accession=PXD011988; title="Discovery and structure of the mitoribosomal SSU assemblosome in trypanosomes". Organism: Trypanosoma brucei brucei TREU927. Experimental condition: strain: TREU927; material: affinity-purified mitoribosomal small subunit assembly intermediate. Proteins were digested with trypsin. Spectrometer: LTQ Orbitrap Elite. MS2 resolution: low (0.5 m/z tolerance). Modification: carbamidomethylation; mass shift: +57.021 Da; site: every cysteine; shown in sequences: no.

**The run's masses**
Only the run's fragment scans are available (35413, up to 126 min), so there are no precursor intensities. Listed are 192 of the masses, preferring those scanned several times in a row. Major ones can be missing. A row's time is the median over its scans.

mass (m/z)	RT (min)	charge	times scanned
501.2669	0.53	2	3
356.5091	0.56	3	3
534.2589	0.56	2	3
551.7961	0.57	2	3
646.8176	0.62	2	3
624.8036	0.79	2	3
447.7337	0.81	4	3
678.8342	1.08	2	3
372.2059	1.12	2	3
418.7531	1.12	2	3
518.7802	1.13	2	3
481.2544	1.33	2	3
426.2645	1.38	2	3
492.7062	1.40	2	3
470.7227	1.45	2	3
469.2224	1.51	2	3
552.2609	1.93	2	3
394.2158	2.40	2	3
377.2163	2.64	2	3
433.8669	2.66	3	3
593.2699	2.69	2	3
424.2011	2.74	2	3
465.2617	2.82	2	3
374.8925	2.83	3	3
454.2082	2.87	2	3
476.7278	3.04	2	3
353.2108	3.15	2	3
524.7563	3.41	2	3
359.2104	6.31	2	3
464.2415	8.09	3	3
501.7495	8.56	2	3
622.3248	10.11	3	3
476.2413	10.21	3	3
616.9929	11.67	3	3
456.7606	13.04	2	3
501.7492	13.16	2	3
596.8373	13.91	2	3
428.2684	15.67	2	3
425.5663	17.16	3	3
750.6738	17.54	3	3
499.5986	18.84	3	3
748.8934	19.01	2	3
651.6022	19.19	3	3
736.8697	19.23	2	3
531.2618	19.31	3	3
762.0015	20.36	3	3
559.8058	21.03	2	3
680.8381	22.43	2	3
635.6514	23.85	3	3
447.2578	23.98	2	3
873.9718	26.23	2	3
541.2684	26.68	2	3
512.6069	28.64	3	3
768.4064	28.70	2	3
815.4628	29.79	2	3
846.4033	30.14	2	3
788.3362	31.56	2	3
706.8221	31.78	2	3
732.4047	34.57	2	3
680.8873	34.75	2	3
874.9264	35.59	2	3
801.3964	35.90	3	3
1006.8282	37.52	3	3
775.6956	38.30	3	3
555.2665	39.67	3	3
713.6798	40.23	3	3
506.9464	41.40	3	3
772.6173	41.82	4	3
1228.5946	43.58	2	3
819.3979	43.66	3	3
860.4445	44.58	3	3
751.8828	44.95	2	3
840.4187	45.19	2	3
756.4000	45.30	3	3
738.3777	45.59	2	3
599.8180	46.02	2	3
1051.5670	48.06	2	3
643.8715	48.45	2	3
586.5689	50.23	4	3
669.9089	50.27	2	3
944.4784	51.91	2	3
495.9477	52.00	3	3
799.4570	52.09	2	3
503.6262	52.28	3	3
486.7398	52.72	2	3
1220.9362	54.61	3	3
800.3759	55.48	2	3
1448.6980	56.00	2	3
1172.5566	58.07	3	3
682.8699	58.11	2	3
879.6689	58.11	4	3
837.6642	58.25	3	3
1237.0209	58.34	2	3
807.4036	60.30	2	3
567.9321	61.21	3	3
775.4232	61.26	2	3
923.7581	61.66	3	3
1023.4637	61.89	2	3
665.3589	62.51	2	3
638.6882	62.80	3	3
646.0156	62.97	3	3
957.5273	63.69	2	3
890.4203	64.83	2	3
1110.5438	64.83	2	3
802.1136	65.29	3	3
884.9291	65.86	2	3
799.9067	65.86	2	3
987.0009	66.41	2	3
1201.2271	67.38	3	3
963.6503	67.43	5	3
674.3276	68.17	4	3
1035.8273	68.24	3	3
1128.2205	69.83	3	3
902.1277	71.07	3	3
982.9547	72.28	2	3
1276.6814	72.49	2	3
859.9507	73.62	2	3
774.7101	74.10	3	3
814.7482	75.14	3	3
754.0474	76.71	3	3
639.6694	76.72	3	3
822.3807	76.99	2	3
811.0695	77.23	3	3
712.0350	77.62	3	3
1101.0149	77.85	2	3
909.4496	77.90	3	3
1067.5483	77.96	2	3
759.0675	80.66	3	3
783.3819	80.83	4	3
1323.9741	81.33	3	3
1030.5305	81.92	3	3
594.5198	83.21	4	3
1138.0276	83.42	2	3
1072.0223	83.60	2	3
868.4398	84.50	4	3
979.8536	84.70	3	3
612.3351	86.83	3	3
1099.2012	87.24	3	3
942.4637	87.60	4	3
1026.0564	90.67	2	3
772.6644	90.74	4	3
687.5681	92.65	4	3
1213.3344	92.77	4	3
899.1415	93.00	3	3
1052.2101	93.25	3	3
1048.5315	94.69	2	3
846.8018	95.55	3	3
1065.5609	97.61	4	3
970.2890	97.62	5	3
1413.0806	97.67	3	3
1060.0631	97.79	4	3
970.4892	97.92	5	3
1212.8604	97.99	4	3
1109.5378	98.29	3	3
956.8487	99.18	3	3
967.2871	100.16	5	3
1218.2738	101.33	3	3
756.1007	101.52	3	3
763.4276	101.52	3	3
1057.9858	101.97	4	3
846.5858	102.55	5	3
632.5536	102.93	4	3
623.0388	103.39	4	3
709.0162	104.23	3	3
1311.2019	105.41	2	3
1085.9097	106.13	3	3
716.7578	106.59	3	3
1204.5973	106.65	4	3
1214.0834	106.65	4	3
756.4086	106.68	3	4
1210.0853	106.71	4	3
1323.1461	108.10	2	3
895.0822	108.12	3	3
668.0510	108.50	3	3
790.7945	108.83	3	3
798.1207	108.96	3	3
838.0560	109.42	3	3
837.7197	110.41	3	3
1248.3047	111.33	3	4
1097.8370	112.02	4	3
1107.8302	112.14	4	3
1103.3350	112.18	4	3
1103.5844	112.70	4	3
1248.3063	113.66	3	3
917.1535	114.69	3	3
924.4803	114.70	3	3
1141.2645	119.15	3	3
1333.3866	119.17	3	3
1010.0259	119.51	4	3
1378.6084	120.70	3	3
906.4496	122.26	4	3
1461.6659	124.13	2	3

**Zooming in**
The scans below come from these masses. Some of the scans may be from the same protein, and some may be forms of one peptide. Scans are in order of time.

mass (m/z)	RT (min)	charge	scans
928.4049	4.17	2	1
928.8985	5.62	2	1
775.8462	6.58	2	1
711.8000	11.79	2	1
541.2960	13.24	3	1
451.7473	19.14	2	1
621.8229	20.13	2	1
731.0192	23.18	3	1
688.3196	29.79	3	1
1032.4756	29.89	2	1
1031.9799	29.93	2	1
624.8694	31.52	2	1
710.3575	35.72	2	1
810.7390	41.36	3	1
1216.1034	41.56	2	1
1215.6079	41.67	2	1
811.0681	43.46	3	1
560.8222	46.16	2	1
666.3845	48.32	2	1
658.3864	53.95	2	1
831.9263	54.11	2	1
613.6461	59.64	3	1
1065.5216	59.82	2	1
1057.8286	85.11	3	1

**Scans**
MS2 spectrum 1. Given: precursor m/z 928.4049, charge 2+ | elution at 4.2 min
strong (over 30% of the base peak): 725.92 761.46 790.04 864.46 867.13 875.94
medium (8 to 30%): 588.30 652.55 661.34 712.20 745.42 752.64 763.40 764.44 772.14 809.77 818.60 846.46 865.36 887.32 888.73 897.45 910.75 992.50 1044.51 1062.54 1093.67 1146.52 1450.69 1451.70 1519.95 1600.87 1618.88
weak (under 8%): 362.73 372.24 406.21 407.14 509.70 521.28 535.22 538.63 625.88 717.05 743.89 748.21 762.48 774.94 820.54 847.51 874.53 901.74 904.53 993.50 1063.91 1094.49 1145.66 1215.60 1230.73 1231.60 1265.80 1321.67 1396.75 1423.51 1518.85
Interpretation: THVNSSHTPTTSAEAGGDS
How sure: 99%
Source protein: RNA editing associated helicase 2 (REH2, Q581T1)
Peak assignments: y(5) (406.21), b(5)-18 (521.28), y(6) (535.22), y(7)-18 (588.30), b(12)^2+ (625.88), b(13)^2+ (661.34), b(14)^2+ (725.92), b(7)-18 (745.42), b(15)^2+ (761.46), b(7) (763.40), b(16)^2+ (790.04), b(17)^2+ (818.60), b(8)-18 (846.46), b(8) (864.46), b(8) iso1 (865.36), b(18)-18^2+ (867.13), b(18)^2+ (875.94), y(11) (992.50), y(11) iso1 (993.50), b(10)-18 (1044.51), b(10) (1062.54), y(12) (1093.67), y(12) iso1 (1094.49), b(11)-18 (1145.66), b(11)-17 (1146.52), b(13) (1321.67), b(14) (1450.69), b(14) iso1 (1451.70)

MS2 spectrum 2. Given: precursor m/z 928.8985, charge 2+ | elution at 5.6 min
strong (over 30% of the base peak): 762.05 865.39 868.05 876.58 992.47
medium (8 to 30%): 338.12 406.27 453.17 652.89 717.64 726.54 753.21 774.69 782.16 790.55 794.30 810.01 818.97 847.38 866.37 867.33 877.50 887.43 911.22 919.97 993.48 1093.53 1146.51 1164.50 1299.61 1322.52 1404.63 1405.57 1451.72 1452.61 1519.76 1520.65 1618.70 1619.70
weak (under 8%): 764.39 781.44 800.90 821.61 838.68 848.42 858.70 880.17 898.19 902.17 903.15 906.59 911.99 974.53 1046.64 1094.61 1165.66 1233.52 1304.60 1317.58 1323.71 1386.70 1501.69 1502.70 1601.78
Against scan 1, the neutral mass is about 0.99 Da heavier. Recurring here: scan 1's b(17)^2+, y(5), y(11) and y(12).
Interpretation: THVN[+0.9840]SSHTPTTSAEAGGDS
How sure: 98%
Source protein: RNA editing associated helicase 2 (REH2, Q581T1)
Peak assignments: b(3) (338.12), y(5) (406.27), b(4) (453.17), b(14)^2+ (726.54), b(15)^2+ (762.05), b(7) (764.39), b(16)^2+ (790.55), y(9) (794.30), y(17)-18^2+ (800.90), y(17)^2+ or b(17)-18^2+ (810.01), b(17)^2+ (818.97), b(8)-18 (847.38), b(8) (865.39), b(8) iso1 (866.37), b(18)^2+ (876.58), prec-18^2+ (919.97), y(11)-18 (974.53), y(11) (992.47), y(11) iso1 (993.48), b(10)-17 (1046.64), y(12) (1093.53), y(12) iso1 (1094.61), b(11)-18 (1146.51), b(11) (1164.50), b(11) iso1 (1165.66), b(12)-18 (1233.52), y(14)-18 (1299.61), b(13)-18 (1304.60), y(14) (1317.58), b(13) (1322.52), b(13) iso1 (1323.71), y(15)-18 (1386.70), y(15) (1404.63), y(15) iso1 (1405.57), b(14) (1451.72), b(14) iso1 (1452.61), y(16)-18 (1501.69), y(16)-17 (1502.70), y(16) (1519.76), y(16) iso1 (1520.65), y(17)-17 (1601.78), y(17) (1618.70)

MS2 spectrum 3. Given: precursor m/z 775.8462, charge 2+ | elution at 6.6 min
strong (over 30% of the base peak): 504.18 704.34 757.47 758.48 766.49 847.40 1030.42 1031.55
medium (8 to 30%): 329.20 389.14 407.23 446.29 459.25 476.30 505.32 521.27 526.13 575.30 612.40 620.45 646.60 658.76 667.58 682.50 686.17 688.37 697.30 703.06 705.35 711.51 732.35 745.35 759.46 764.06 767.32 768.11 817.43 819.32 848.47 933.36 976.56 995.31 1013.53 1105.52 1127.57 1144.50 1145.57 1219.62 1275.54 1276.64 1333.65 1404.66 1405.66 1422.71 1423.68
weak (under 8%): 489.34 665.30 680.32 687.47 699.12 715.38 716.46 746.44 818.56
Interpretation: KFMNPNDEENNAK
How sure: 99%
Source protein: RNA editing associated helicase 2 (REH2, Q581T1)
Peak assignments: b(3)-18 (389.14), b(3) (407.23), y(4) (446.29), b(4)-17 (504.18), b(4)-17 iso1 (505.32), b(4) (521.27), y(5) (575.30), y(6)-17 (687.47), y(6) (704.34), y(6) iso1 (705.35), b(6)-17 (715.38), b(6) (732.35), prec-18^2+ (766.49), y(7) (819.32), b(7) (847.40), b(7) iso1 (848.47), y(8) (933.36), b(8) (976.56), y(9) (1030.42), y(9) iso1 (1031.55), b(9) (1105.52), y(10) (1144.50), y(10) iso1 (1145.57), b(10) (1219.62), y(11) (1275.54), y(11) iso1 (1276.64), b(11) (1333.65), b(12) (1404.66), b(12) iso1 (1405.66), y(12) (1422.71), y(12) iso1 (1423.68)

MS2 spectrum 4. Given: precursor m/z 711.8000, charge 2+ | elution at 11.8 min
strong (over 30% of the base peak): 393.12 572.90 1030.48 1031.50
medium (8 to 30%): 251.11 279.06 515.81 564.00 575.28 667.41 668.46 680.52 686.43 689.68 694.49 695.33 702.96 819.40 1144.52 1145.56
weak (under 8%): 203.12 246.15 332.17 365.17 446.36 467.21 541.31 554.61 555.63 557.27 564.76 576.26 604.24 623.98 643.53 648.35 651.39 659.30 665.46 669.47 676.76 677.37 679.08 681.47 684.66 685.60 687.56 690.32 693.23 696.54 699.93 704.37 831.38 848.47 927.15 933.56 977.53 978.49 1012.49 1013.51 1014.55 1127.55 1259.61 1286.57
Compared with scan 3, this peptide measures about 128.09 Da lighter. The peaks in common include that scan's y(4), y(5), y(6), y(7), y(8), y(9) and y(10). Shifted by that mass: that scan's b(3) to 279.06 (b(2) here), b(4) to 393.12 (b(3) here), b(6) to 604.24 (b(5) here), b(8) to 848.47 (b(7) here), b(9) to 977.53 (b(8) here).
Interpretation: FMNPNDEENNAK
How sure: 99%
Source protein: RNA editing associated helicase 2 (REH2, Q581T1)
Peak assignments: a(2) (251.11), b(2) (279.06), y(3) (332.17), a(3) (365.17), b(3) (393.12), y(4) (446.36), y(8)^2+ (467.21), y(9)^2+ (515.81), y(5)-18 (557.27), y(10)-18^2+ (564.00), y(10)^2+ (572.90), y(5) (575.28), b(5) (604.24), y(6)-18 (686.43), y(6)-18 iso1 (687.56), prec-18^2+ (702.96), y(6) (704.37), y(7) (819.40), b(7)-17 (831.38), b(7) (848.47), y(8) (933.56), b(8) (977.53), y(9)-18 (1012.49), y(9)-17 (1013.51), y(9)-17 iso1 (1014.55), y(9) (1030.48), y(9) iso1 (1031.50), y(10)-17 (1127.55), y(10) (1144.52), y(10) iso1 (1145.56), b(11)-17 (1259.61)

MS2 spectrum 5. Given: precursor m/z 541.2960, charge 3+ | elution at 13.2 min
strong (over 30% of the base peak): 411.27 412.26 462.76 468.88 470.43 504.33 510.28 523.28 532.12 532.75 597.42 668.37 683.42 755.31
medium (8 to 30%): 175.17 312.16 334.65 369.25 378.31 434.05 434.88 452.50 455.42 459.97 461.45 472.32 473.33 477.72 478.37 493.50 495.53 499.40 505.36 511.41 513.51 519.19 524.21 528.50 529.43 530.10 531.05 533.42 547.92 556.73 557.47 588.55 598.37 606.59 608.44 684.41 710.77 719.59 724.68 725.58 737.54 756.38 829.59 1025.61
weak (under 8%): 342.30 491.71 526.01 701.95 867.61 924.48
Interpretation: LANRLDPSSASVVHR
How sure: 99%
Source protein: RNA editing associated helicase 2 (REH2, Q581T1)
Peak assignments: y(1) (175.17), y(2) (312.16), y(6)^2+ (334.65), b(6)^2+ (342.30), y(7)^2+ (378.31), y(3) (411.27), y(3) iso1 (412.26), b(9)-18^2+ (468.88), y(9)^2+ (470.43), b(9)^2+ (477.72), y(4) (510.28), y(4) iso1 (511.41), b(10)^2+ (513.51), b(11)-18^2+ (547.92), b(11)^2+ (556.73), y(5) (597.42), y(5) iso1 (598.37), b(12)^2+ (606.59), y(6) (668.37), b(6) (683.42), b(6) iso1 (684.41), y(13)^2+ (719.59), b(14)^2+ (724.68), y(7) or y(14)^2+ (755.31), b(8) (867.61), b(10) (1025.61)

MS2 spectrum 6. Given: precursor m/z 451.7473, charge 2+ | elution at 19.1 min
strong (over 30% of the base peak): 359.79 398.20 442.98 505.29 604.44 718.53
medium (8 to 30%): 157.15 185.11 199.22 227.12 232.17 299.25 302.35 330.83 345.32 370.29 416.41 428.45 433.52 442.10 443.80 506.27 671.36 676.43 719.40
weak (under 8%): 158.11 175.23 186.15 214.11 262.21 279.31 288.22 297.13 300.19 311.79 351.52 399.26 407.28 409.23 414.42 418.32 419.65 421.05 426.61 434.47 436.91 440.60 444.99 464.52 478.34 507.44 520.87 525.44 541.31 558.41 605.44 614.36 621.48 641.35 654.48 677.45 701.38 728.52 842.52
Interpretation: ALNVCLGR
How sure: 99%
Source protein: RNA editing associated helicase 2 (REH2, Q581T1)
Peak assignments: a(2) or y(1)-18 (157.15), y(1) (175.23), b(2) (185.11), y(2)-18 (214.11), y(2) (232.17), b(3) (299.25), y(3) (345.32), y(6)^2+ (359.79), a(4) (370.29), b(4) (398.20), b(4) iso1 (399.26), y(7)^2+ (416.41), prec-18^2+ (442.98), y(4) (505.29), y(4) iso1 (506.27), b(5)-17 (541.31), b(5) (558.41), y(5) (604.44), y(5) iso1 (605.44), b(6)-17 (654.48), b(6) (671.36), y(6)-17 (701.38), y(6) (718.53), y(6) iso1 (719.40), b(7) (728.52)

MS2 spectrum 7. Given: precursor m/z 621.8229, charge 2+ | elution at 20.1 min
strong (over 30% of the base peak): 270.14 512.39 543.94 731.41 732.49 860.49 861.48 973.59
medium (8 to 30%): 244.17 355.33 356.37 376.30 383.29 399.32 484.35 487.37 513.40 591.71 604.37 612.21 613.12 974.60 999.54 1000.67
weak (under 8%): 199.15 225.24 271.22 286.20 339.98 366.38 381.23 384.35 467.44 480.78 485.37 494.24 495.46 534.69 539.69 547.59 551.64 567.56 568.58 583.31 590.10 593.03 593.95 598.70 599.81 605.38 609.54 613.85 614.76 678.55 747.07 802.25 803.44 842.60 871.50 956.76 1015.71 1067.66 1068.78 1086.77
Interpretation: GVIIEPCTEPK
How sure: 99%
Source protein: RNA editing associated helicase 2 (REH2, Q581T1)
Peak assignments: y(2) (244.17), b(3) (270.14), a(4) (355.33), b(4) (383.29), b(4) iso1 (384.35), a(5) (484.35), y(8)^2+ (487.37), b(5) (512.39), b(5) iso1 (513.40), y(9)^2+ (543.94), b(6) (609.54), prec-18^2+ (613.12), y(6) (731.41), y(6) iso1 (732.49), y(7) (860.49), y(7) iso1 (861.48), y(8) (973.59), y(8) iso1 (974.60), b(9) (999.54), b(9) iso1 (1000.67)

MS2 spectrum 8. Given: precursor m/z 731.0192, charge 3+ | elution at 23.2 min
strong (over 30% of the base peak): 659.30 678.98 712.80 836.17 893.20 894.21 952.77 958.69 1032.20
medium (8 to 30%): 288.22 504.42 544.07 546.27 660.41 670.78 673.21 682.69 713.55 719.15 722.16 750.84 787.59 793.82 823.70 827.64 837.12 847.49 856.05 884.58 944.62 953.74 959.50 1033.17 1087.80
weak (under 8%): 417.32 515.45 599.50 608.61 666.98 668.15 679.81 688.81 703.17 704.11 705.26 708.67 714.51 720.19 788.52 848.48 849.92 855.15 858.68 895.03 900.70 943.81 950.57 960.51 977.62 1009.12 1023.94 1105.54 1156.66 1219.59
Compared with scan 3, this peptide measures about 640.36 Da heavier. The peaks in common include that scan's b(7), b(9) and b(10).
Interpretation: KFMNPNDEENNAKLEELR
How sure: 99%
Source protein: RNA editing associated helicase 2 (REH2, Q581T1)
Peak assignments: y(2) (288.22), y(3) (417.32), y(9)^2+ (544.07), y(4) (546.27), y(10)^2+ (608.61), y(5) (659.30), y(5) iso1 (660.41), y(11)^2+ or b(17)^3+ (673.21), y(6) or y(13)^2+ (787.59), b(14)^2+ (823.70), y(14)^2+ (836.17), b(7) (847.49), y(7) (858.68), y(15)^2+ (893.20), b(16)^2+ (952.77), y(16)^2+ (958.69), b(17)^2+ (1009.12), y(17)^2+ (1032.20), b(9) (1105.54), b(10) (1219.59)

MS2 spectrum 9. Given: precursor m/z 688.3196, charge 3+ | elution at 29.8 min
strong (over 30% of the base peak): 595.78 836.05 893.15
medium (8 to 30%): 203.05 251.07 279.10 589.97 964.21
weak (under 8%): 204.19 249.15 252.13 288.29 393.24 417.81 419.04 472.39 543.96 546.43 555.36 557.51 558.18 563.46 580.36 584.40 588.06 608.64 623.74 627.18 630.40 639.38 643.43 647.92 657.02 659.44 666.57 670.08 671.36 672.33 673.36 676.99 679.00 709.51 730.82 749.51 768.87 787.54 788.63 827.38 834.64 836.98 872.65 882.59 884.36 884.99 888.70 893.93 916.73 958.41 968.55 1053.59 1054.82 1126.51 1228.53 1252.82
Against scan 8, this peptide measures about 128.10 Da lighter. The peaks in common include that scan's y(5), y(9)^2+, y(10)^2+, y(14)^2+, y(15)^2+ and y(16)^2+. Shifted by that mass, divided by the ion's charge: that scan's b(16)^2+ to 888.70 (b(15)^2+ here).
Interpretation: FMNPNDEENNAKLEELR
How sure: 99%
Source protein: RNA editing associated helicase 2 (REH2, Q581T1)
Peak assignments: a(2) (251.07), b(2) (279.10), b(3) (393.24), y(9)^2+ (543.96), y(15)-18^3+ (589.97), y(15)^3+ (595.78), y(10)^2+ (608.64), y(5) (659.44), y(12)^2+ (730.82), y(14)^2+ (836.05), b(15)^2+ (888.70), y(15)^2+ (893.15), y(16)^2+ (958.41)

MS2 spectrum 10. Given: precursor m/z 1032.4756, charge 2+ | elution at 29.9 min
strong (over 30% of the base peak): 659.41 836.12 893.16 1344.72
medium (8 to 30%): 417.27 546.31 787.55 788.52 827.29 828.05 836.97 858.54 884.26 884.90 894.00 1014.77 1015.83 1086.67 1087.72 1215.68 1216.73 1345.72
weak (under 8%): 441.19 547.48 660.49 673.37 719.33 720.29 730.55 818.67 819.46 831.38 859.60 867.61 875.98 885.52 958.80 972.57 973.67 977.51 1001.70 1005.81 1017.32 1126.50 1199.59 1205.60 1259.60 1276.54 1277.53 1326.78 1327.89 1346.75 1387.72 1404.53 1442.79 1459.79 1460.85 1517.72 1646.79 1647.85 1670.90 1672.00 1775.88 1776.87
Interpretation: FMNPNDEENNAKLEELR as its M+1 isotope
How sure: 99%
Source protein: RNA editing associated helicase 2 (REH2, Q581T1)
Peak assignments: y(3) (417.27), y(4) (546.31), y(4) iso1 (547.48), y(5) (659.41), y(5) iso1 (660.49), b(6) (719.33), y(12)^2+ (730.55), y(6) or y(13)^2+ (787.55), b(7)-17 (831.38), y(14)^2+ (836.12), y(7) (858.54), y(7) iso1 (859.60), y(15)^2+ (893.16), y(8) (972.57), y(8) iso1 (973.67), b(8) (977.51), y(9) (1086.67), y(9) iso1 (1087.72), b(10) (1205.60), y(10) (1215.68), y(10) iso1 (1216.73), b(11)-17 (1259.60), b(11) (1276.54), y(11)-18 (1326.78), y(11)-18 iso1 (1327.89), y(11) (1344.72), y(11) iso1 (1345.72), b(12)-17 (1387.72), b(12) (1404.53), y(12)-17 (1442.79), y(12) (1459.79), y(12) iso1 (1460.85), b(13) (1517.72), b(14) (1646.79), b(14) iso1 (1647.85), y(14) (1670.90), b(15) (1775.88), b(15) iso1 (1776.87)

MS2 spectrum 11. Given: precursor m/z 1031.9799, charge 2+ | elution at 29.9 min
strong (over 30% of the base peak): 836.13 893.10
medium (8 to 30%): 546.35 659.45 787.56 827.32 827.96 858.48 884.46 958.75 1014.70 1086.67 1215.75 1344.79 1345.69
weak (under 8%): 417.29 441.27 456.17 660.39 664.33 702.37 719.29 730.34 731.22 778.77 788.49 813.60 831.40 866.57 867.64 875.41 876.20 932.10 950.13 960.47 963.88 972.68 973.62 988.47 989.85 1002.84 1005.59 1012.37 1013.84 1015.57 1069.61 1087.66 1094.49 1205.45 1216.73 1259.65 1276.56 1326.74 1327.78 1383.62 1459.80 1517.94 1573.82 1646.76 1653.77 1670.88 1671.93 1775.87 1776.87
Same neutral mass as scan 9, at another charge and at about the same time. Shared peaks include scan 9's y(5), y(14)^2+, y(15)^2+ and y(16)^2+.
Interpretation: FMNPNDEENNAKLEELR
How sure: 99%
Source protein: RNA editing associated helicase 2 (REH2, Q581T1)
Peak assignments: y(3) (417.29), y(4) (546.35), y(5) (659.45), y(5) iso1 (660.39), b(6)-17 (702.37), b(6) (719.29), y(6) (787.56), y(6) iso1 (788.49), b(7)-17 (831.40), y(14)^2+ (836.13), y(7) (858.48), y(15)^2+ (893.10), y(16)^2+ (958.75), b(8)-17 (960.47), y(8) (972.68), y(8) iso1 (973.62), y(9)-17 (1069.61), y(9) (1086.67), y(9) iso1 (1087.66), b(10) (1205.45), y(10) (1215.75), y(10) iso1 (1216.73), b(11)-17 (1259.65), b(11) (1276.56), y(11)-18 (1326.74), y(11) (1344.79), y(11) iso1 (1345.69), y(12) (1459.80), y(13) (1573.82), b(14) (1646.76), y(14)-17 (1653.77), y(14) (1670.88), y(14) iso1 (1671.93), b(15) (1775.87), b(15) iso1 (1776.87)

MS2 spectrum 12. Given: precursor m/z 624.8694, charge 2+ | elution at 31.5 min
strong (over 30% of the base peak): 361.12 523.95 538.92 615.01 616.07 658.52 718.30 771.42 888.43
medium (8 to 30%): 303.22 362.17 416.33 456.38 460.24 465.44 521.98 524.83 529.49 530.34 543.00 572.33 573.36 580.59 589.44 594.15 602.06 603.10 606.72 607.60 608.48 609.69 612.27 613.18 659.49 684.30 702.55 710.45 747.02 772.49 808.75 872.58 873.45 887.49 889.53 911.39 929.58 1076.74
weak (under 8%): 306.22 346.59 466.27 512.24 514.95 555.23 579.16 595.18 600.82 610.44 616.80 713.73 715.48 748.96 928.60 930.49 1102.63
Interpretation: ATFGTLELIRK
How sure: 99%
Source protein: RNA editing associated helicase 2 (REH2, Q581T1)
Peak assignments: y(2) (303.22), y(3) (416.33), b(5)-18 (460.24), y(8)^2+ (465.44), y(4) (529.49), y(9)^2+ (538.92), b(6)-18 (573.36), y(10)^2+ (589.44), prec-18^2+ (616.07), y(5) (658.52), y(5) iso1 (659.49), y(6) (771.42), y(6) iso1 (772.49), y(7) (872.58), y(7) iso1 (873.45), b(9)-18 (928.60), y(8) (929.58), y(8) iso1 (930.49), y(9) (1076.74), b(10) (1102.63)

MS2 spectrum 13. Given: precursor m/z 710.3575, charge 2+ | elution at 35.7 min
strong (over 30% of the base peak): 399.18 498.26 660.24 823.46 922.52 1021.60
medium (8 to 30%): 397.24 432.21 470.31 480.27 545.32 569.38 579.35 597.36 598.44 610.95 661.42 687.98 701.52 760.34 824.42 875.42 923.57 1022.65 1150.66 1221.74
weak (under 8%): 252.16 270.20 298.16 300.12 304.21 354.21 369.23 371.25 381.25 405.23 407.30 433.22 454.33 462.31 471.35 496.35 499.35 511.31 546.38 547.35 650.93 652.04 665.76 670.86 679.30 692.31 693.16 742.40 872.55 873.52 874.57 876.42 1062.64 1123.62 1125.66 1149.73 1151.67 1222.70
Interpretation: TPAEVVYDLQER
How sure: 99%
Source protein: RNA editing associated helicase 2 (REH2, Q581T1)
Peak assignments: b(3)-18 (252.16), b(3) (270.20), y(2) (304.21), a(4) (371.25), b(4)-18 (381.25), b(4) (399.18), y(3) (432.21), a(5) (470.31), b(5)-18 (480.27), b(5) (498.26), b(5) iso1 (499.35), y(8)^2+ (511.31), y(4) (545.32), y(4) iso1 (546.38), a(6) (569.38), b(6)-18 (579.35), b(6) (597.36), b(6) iso1 (598.44), y(5) (660.24), y(5) iso1 (661.42), prec-18^2+ (701.52), b(7)-18 (742.40), b(7) (760.34), y(6) (823.46), y(6) iso1 (824.42), b(8) (875.42), b(8) iso1 (876.42), y(7) (922.52), y(7) iso1 (923.57), y(8) (1021.60), y(8) iso1 (1022.65), y(9) (1150.66), y(9) iso1 (1151.67), y(10) (1221.74), y(10) iso1 (1222.70)

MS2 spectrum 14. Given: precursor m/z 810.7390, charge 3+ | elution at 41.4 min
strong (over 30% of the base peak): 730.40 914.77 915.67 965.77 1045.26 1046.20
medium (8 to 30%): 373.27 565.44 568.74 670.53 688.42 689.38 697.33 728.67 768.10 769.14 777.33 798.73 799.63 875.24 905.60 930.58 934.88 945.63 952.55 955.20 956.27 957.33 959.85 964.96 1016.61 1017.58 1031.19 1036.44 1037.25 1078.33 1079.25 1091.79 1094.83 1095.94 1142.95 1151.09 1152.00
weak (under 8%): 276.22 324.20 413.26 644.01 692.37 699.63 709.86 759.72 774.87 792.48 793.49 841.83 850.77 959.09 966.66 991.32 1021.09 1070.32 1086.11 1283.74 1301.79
Interpretation: ELVCTPFKPNDLAEKPWEEK
How sure: 99%
Source protein: RNA editing associated helicase 2 (REH2, Q581T1)
Peak assignments: y(2) (276.22), b(3)-18 (324.20), y(9)^2+ (565.44), y(16)^3+ (644.01), y(5) (688.42), y(5) iso1 (689.38), y(17)^3+ (697.33), y(12)^2+ (728.67), y(18)^3+ (730.40), y(19)^3+ (768.10), y(13)^2+ (792.48), y(15)-18^2+ (905.60), y(15)^2+ (914.77), y(7) (945.63), y(16)^2+ (964.96), y(8) (1016.61), y(8) iso1 (1017.58), y(17)^2+ (1045.26), b(18)^2+ (1078.33), y(18)^2+ (1094.83), y(19)^2+ (1151.09), b(11)-18 (1283.74), b(11) (1301.79)

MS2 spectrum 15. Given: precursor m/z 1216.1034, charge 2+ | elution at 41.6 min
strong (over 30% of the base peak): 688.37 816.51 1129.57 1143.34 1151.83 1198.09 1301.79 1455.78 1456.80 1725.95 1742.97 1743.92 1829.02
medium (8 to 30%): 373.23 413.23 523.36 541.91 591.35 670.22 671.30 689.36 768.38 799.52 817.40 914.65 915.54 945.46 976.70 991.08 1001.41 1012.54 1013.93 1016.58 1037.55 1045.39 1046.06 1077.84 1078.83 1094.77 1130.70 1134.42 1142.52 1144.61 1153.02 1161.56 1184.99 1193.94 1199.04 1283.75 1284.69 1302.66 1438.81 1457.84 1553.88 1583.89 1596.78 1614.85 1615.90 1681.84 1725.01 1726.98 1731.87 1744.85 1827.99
Interpretation: ELVCTPFKPNDLAEKPWEEK as its M+1 isotope
How sure: 99%
Source protein: RNA editing associated helicase 2 (REH2, Q581T1)
Peak assignments: y(4) (591.35), y(5) (688.37), y(5) iso1 (689.36), y(6) (816.51), y(6) iso1 (817.40), y(15)^2+ (914.65), y(7) (945.46), y(8) (1016.58), y(18)^2+ (1094.77), y(9) (1129.57), y(9) iso1 (1130.70), b(11)-18 (1283.75), b(11) (1301.79), b(11) iso1 (1302.66), y(12) (1455.78), y(12) iso1 (1456.80), y(13) (1583.89), b(14)-18 (1596.78), b(14) (1614.85), b(14) iso1 (1615.90), b(15)-18 (1725.01), b(15)-18 iso1 (1725.95), b(15) (1742.97), b(15) iso1 (1743.92), y(15) (1827.99), y(15) iso1 (1829.02)

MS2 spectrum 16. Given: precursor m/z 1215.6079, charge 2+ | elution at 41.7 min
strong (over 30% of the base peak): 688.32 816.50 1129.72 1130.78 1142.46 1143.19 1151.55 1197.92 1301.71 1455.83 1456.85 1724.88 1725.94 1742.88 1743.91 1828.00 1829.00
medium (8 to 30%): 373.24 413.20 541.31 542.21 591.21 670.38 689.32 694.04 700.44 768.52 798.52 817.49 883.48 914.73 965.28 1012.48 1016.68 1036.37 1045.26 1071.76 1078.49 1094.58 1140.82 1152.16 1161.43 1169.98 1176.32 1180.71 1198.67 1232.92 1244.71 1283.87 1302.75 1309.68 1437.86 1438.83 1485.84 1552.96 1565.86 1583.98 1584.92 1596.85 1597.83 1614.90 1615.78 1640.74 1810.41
Same neutral mass as scan 14, at another charge and at about the same time. Recurring here: scan 14's b(11), y(5), y(8), y(15)^2+, y(16)^2+, y(17)^2+, y(18)^2+ and y(19)^2+.
Interpretation: ELVCTPFKPNDLAEKPWEEK
How sure: 99%
Source protein: RNA editing associated helicase 2 (REH2, Q581T1)
Peak assignments: y(4) (591.21), y(5)-18 (670.38), y(5) (688.32), y(5) iso1 (689.32), b(6) (700.44), y(6)-18 (798.52), y(6) (816.50), y(6) iso1 (817.49), y(15)^2+ (914.73), y(16)^2+ (965.28), y(8) (1016.68), y(17)^2+ (1045.26), y(18)^2+ (1094.58), y(9) (1129.72), y(9) iso1 (1130.78), y(19)^2+ (1151.55), y(10) (1244.71), b(11) (1301.71), b(11) iso1 (1302.75), y(12)-18 (1437.86), y(12)-17 (1438.83), y(12) (1455.83), y(12) iso1 (1456.85), b(13) (1485.84), y(13)-18 (1565.86), y(13) (1583.98), b(14)-18 (1596.85), b(14)-17 (1597.83), b(14) (1614.90), b(14) iso1 (1615.78), b(15)-18 (1724.88), b(15)-17 (1725.94), b(15) (1742.88), b(15) iso1 (1743.91), y(15) (1828.00), y(15) iso1 (1829.00)

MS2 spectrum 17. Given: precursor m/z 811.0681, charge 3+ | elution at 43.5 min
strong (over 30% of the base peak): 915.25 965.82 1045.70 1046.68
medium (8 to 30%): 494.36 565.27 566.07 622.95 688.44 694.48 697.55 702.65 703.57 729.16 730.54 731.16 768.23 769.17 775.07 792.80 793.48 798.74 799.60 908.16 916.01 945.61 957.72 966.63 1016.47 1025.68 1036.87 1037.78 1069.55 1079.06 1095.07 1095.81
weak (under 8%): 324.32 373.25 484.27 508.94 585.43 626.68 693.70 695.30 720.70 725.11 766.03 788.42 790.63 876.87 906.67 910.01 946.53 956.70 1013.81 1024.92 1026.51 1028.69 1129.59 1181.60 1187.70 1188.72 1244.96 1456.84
Relative to scan 16, this peptide measures about 0.98 Da heavier. The peaks in common include scan 16's y(5), y(8), y(9), y(17)^2+ and y(18)^2+.
Interpretation: ELVCTPFKPN[+0.9840]DLAEKPWEEK
How sure: 98%
Source protein: RNA editing associated helicase 2 (REH2, Q581T1)
Peak assignments: b(3)-18 (324.32), b(4)-18 (484.27), y(8)^2+ (508.94), y(9)^2+ (565.27), y(10)^2+ (622.95), y(5) (688.44), y(17)^3+ (697.55), y(12)^2+ (729.16), y(18)^3+ (730.54), y(19)^3+ (768.23), y(13)^2+ (792.80), y(15)^2+ (915.25), y(7) (945.61), y(7) iso1 (946.53), y(16)^2+ (965.82), y(8) (1016.47), y(17)^2+ (1045.70), b(18)-18^2+ (1069.55), y(18)^2+ (1095.07), y(9) (1129.59), b(10) (1187.70), y(12) (1456.84)

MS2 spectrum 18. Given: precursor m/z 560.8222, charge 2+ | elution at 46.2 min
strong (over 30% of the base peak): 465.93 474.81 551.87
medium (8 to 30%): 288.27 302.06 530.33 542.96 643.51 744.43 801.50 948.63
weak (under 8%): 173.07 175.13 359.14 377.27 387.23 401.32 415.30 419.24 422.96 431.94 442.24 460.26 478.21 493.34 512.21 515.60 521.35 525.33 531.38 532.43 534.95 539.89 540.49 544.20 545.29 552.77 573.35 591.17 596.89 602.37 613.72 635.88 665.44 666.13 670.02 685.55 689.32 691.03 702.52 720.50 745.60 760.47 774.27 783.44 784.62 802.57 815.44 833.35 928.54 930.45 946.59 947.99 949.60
Relative to scan 12, this peptide measures about 128.09 Da lighter. Moved by the same mass: scan 12's y(2) to 175.13 (y(1) here), y(3) to 288.27 (y(2) here), y(4) to 401.32 (y(3) here), y(5) to 530.33 (y(4) here), y(6) to 643.51 (y(5) here).
Interpretation: ATFGTLELIR
How sure: 99%
Source protein: RNA editing associated helicase 2 (REH2, Q581T1)
Peak assignments: b(2) (173.07), y(1) (175.13), y(2) (288.27), b(3)-18 (302.06), b(4) (377.27), y(3) (401.32), b(5)-18 (460.26), y(8)-18^2+ (465.93), y(8)^2+ (474.81), b(5) (478.21), y(9)^2+ (525.33), y(4) (530.33), y(4) iso1 (531.38), prec-18^2+ (551.87), b(6)-18 (573.35), y(5) (643.51), b(7) (720.50), y(6) (744.43), y(6) iso1 (745.60), y(7)-18 (783.44), y(7)-18 iso1 (784.62), y(7) (801.50), y(7) iso1 (802.57), b(8)-18 (815.44), b(8) (833.35), b(9)-18 (928.54), b(9) (946.59), y(8) (948.63), y(8) iso1 (949.60)

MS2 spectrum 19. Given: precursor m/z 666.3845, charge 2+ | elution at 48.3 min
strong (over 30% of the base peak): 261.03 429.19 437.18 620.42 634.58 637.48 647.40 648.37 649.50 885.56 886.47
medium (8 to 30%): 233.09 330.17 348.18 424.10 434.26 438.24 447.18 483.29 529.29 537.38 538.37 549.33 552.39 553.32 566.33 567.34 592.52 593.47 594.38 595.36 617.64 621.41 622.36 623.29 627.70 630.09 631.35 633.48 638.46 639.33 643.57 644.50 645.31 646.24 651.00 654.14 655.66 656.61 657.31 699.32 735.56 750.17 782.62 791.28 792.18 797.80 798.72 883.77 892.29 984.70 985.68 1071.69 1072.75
Interpretation: M[+15.9949]LSVPQLLTVSK
How sure: 90%
Source protein: RNA editing associated helicase 2 (REH2, Q581T1)
Peak assignments: a(2) (233.09), b(2) (261.03), b(3)-18 (330.17), b(3) (348.18), b(4)-18 (429.19), y(4) (434.26), b(4) (447.18), prec-18^2+ (657.31), y(8) (885.56), y(8) iso1 (886.47), y(9) (984.70), y(10) (1071.69), y(10) iso1 (1072.75)

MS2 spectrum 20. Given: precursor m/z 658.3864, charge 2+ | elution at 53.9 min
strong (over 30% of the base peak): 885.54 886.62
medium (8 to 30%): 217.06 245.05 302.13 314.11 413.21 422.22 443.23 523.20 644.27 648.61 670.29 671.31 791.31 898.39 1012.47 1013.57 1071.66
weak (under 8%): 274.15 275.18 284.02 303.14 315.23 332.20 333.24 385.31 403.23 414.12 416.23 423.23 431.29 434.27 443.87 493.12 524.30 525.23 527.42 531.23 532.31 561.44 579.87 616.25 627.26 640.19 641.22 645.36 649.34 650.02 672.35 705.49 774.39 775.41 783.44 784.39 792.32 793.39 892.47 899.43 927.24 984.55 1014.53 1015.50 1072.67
Compared with scan 19, the neutral mass is about 16.00 Da lighter. The peaks in common include that scan's y(4), y(8), y(9) and y(10). Shifted by that mass: scan 19's b(2) to 245.05, b(3) to 332.20, b(4) to 431.29.
Interpretation: MLSVPQLLTVSK
How sure: 90%
Source protein: RNA editing associated helicase 2 (REH2, Q581T1)
Peak assignments: a(2) or y(2)-17 (217.06), b(2) (245.05), b(3)-18 (314.11), b(3) (332.20), y(3) (333.24), a(4) (403.23), b(4)-18 (413.21), b(4)-18 iso1 (414.12), y(4)-18 (416.23), b(4) (431.29), y(4) (434.27), y(8)^2+ (443.23), y(8) (885.54), y(8) iso1 (886.62), y(9) (984.55), y(10) (1071.66), y(10) iso1 (1072.67)

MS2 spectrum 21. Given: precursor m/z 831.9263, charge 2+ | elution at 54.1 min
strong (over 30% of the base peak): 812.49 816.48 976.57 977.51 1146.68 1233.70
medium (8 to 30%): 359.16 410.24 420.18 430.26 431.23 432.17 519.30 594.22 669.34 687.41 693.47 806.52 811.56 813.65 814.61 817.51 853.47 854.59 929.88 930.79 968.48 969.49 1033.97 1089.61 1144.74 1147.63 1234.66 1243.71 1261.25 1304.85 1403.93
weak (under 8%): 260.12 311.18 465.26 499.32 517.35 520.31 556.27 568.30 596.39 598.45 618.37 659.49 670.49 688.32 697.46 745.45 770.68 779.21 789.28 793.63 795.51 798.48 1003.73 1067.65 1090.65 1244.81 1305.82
Interpretation: CVVASGLFPNVVMNR
How sure: 99%
Source protein: RNA editing associated helicase 2 (REH2, Q581T1)
Peak assignments: b(2) (260.12), b(3) (359.16), y(3) (420.18), b(4) (430.26), b(5)-18 (499.32), b(5) (517.35), y(4) (519.30), y(4) iso1 (520.31), b(6)-18 (556.27), y(5) (618.37), a(7) (659.49), b(7)-18 (669.34), b(7)-18 iso1 (670.49), b(7) (687.41), b(7) iso1 (688.32), y(13)-18^2+ (693.47), a(8) (806.52), y(7)-17 (812.49), y(7)-17 iso1 (813.65), b(8)-18 (816.48), b(8)-18 iso1 (817.51), y(8) (976.57), y(8) iso1 (977.51), y(9) (1089.61), y(9) iso1 (1090.65), b(11) (1144.74), y(10) (1146.68), y(10) iso1 (1147.63), y(11) (1233.70), y(11) iso1 (1234.66), b(12) (1243.71), b(12) iso1 (1244.81), y(12) (1304.85), y(12) iso1 (1305.82), y(13) (1403.93)

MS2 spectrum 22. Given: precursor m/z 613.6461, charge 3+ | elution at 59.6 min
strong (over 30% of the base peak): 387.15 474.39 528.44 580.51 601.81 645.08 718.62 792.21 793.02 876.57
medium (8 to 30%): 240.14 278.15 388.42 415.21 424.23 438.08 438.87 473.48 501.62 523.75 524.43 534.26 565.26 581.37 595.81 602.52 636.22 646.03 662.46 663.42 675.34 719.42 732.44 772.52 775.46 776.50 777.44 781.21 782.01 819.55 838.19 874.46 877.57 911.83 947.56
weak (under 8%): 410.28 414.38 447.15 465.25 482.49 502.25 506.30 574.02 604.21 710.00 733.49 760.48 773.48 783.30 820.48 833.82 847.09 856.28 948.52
Interpretation: QQFFEIVAGSGFIHMK
How sure: 99%
Source protein: RNA editing associated helicase 2 (REH2, Q581T1)
Peak assignments: y(2) (278.15), y(7)^2+ (410.28), y(3) (415.21), b(8)-18^2+ or y(13)-18^3+ (473.48), y(9)^2+ (474.39), b(8)^2+ (482.49), y(10)^2+ (523.75), y(4) (528.44), b(11)-18^2+ (574.02), y(11)^2+ (580.51), y(12)^2+ (645.08), b(5)-18 (662.46), b(5)-17 (663.42), y(5) (675.34), y(13)^2+ (718.62), y(6) (732.44), b(14)-18^2+ (772.52), b(6)-18 (775.46), y(14)^2+ (792.21), y(7) (819.55), y(7) iso1 (820.48), b(15)-18^2+ (838.19), y(15)^2+ (856.28), b(7)-18 (874.46), y(8) (876.57), y(8) iso1 (877.57), y(9) (947.56), y(9) iso1 (948.52)

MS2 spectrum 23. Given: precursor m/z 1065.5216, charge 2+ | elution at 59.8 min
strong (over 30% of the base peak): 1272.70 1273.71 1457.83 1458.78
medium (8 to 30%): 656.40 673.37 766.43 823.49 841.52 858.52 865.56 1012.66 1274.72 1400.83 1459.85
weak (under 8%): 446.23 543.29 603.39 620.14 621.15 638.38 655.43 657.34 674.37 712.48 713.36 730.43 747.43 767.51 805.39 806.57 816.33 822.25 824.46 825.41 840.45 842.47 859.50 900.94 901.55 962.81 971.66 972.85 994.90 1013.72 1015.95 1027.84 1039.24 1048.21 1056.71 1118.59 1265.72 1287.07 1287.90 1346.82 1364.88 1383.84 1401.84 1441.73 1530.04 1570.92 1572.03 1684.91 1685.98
Interpretation: TSQENIGQPYFVYDELVK
How sure: 99%
Source protein: RNA editing associated helicase 2 (REH2, Q581T1)
Peak assignments: b(4) (446.23), b(5)-17 (543.29), y(5) (603.39), b(6)-18 (655.43), b(6)-17 (656.40), b(6)-17 iso1 (657.34), b(6) (673.37), b(6) iso1 (674.37), b(7)-18 (712.48), b(7)-17 (713.36), b(7) (730.43), y(6) (766.43), y(6) iso1 (767.51), b(8)-18 (840.45), b(8)-17 (841.52), b(8)-17 iso1 (842.47), b(8) (858.52), b(8) iso1 (859.50), y(7) (865.56), y(16)^2+ (971.66), y(8) (1012.66), y(8) iso1 (1013.72), prec-18^2+ (1056.71), b(10) (1118.59), b(11) (1265.72), y(10) (1272.70), y(10) iso1 (1273.71), b(12)-18 (1346.82), y(11)-17 (1383.84), y(11) (1400.83), y(11) iso1 (1401.84), y(12) (1457.83), y(12) iso1 (1458.78), y(13) (1570.92), y(13) iso1 (1572.03), y(14) (1684.91), y(14) iso1 (1685.98)

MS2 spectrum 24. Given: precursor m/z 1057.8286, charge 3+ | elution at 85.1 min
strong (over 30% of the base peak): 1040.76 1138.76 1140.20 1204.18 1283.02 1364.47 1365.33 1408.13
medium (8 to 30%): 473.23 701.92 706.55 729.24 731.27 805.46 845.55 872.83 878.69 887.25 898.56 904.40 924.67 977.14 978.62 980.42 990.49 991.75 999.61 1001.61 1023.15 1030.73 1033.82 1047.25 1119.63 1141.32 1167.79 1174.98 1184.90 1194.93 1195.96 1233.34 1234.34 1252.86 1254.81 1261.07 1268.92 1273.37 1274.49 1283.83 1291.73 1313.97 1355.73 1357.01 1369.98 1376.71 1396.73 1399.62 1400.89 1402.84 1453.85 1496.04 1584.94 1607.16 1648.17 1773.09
Interpretation: EDLSYGTQSDVIASVNAFNFWVTSHYAK + a sodium ion in place of a proton (+21.982 Da) (site open)
How sure: 40%
Source protein: RNA editing associated helicase 2 (REH2, Q581T1), if the peptide is right
Peak assignments: y(6) (706.55), y(7) (805.46), b(17)^2+ (887.25), y(8) (991.75), y(9) (1138.76), y(10) (1252.86), y(23)^2+ (1283.02), y(24)^2+ (1364.47), y(25)^2+ (1408.13), y(12)-17 (1453.85), y(13) (1584.94), b(17) (1773.09)

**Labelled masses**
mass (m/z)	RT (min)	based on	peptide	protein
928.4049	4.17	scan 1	THVNSSHTPTTSAEAGGDS	REH2
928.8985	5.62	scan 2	THVN[+0.9840]SSHTPTTSAEAGGDS	REH2
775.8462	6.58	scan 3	KFMNPNDEENNAK	REH2
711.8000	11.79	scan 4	FMNPNDEENNAK	REH2
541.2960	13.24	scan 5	LANRLDPSSASVVHR	REH2
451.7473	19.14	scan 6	ALNVCLGR	REH2
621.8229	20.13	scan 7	GVIIEPCTEPK	REH2
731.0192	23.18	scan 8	KFMNPNDEENNAKLEELR	REH2
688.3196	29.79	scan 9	FMNPNDEENNAKLEELR	REH2
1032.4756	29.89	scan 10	FMNPNDEENNAKLEELR as its M+1 isotope	REH2
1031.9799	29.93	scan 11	FMNPNDEENNAKLEELR	REH2
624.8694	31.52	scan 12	ATFGTLELIRK	REH2
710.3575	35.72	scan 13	TPAEVVYDLQER	REH2
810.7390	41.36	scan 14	ELVCTPFKPNDLAEKPWEEK	REH2
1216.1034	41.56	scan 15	ELVCTPFKPNDLAEKPWEEK as its M+1 isotope	REH2
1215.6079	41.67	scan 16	ELVCTPFKPNDLAEKPWEEK	REH2
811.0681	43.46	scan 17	ELVCTPFKPN[+0.9840]DLAEKPWEEK	REH2
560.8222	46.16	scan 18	ATFGTLELIR	REH2
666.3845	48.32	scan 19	M[+15.9949]LSVPQLLTVSK	REH2
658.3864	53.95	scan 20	MLSVPQLLTVSK	REH2
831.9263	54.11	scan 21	CVVASGLFPNVVMNR	REH2
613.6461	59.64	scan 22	QQFFEIVAGSGFIHMK	REH2
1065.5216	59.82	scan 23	TSQENIGQPYFVYDELVK	REH2
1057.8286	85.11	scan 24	EDLSYGTQSDVIASVNAFNFWVTSHYAK and a sodium ion in place of a proton (+21.982 Da), position not fixed by the fragments (only a guess)	REH2, if the peptide is right

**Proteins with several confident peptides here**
- Scans 1, 2, 3, 4, 5, 6, 7, 8, 9, 10, 11, 12, 13, 14, 15, 16, 17, 18, 19, 20, 21, 22 and 23: 16 peptides of RNA editing associated helicase 2 (REH2, Q581T1). These scans cover residues 1888-1911, 1914-1929, 1962-1976, 1985-2017, 2066-2076, 2080-2105, 2110-2140 and 2149-2167 of its 2167 residues. Scan 24 may belong here too.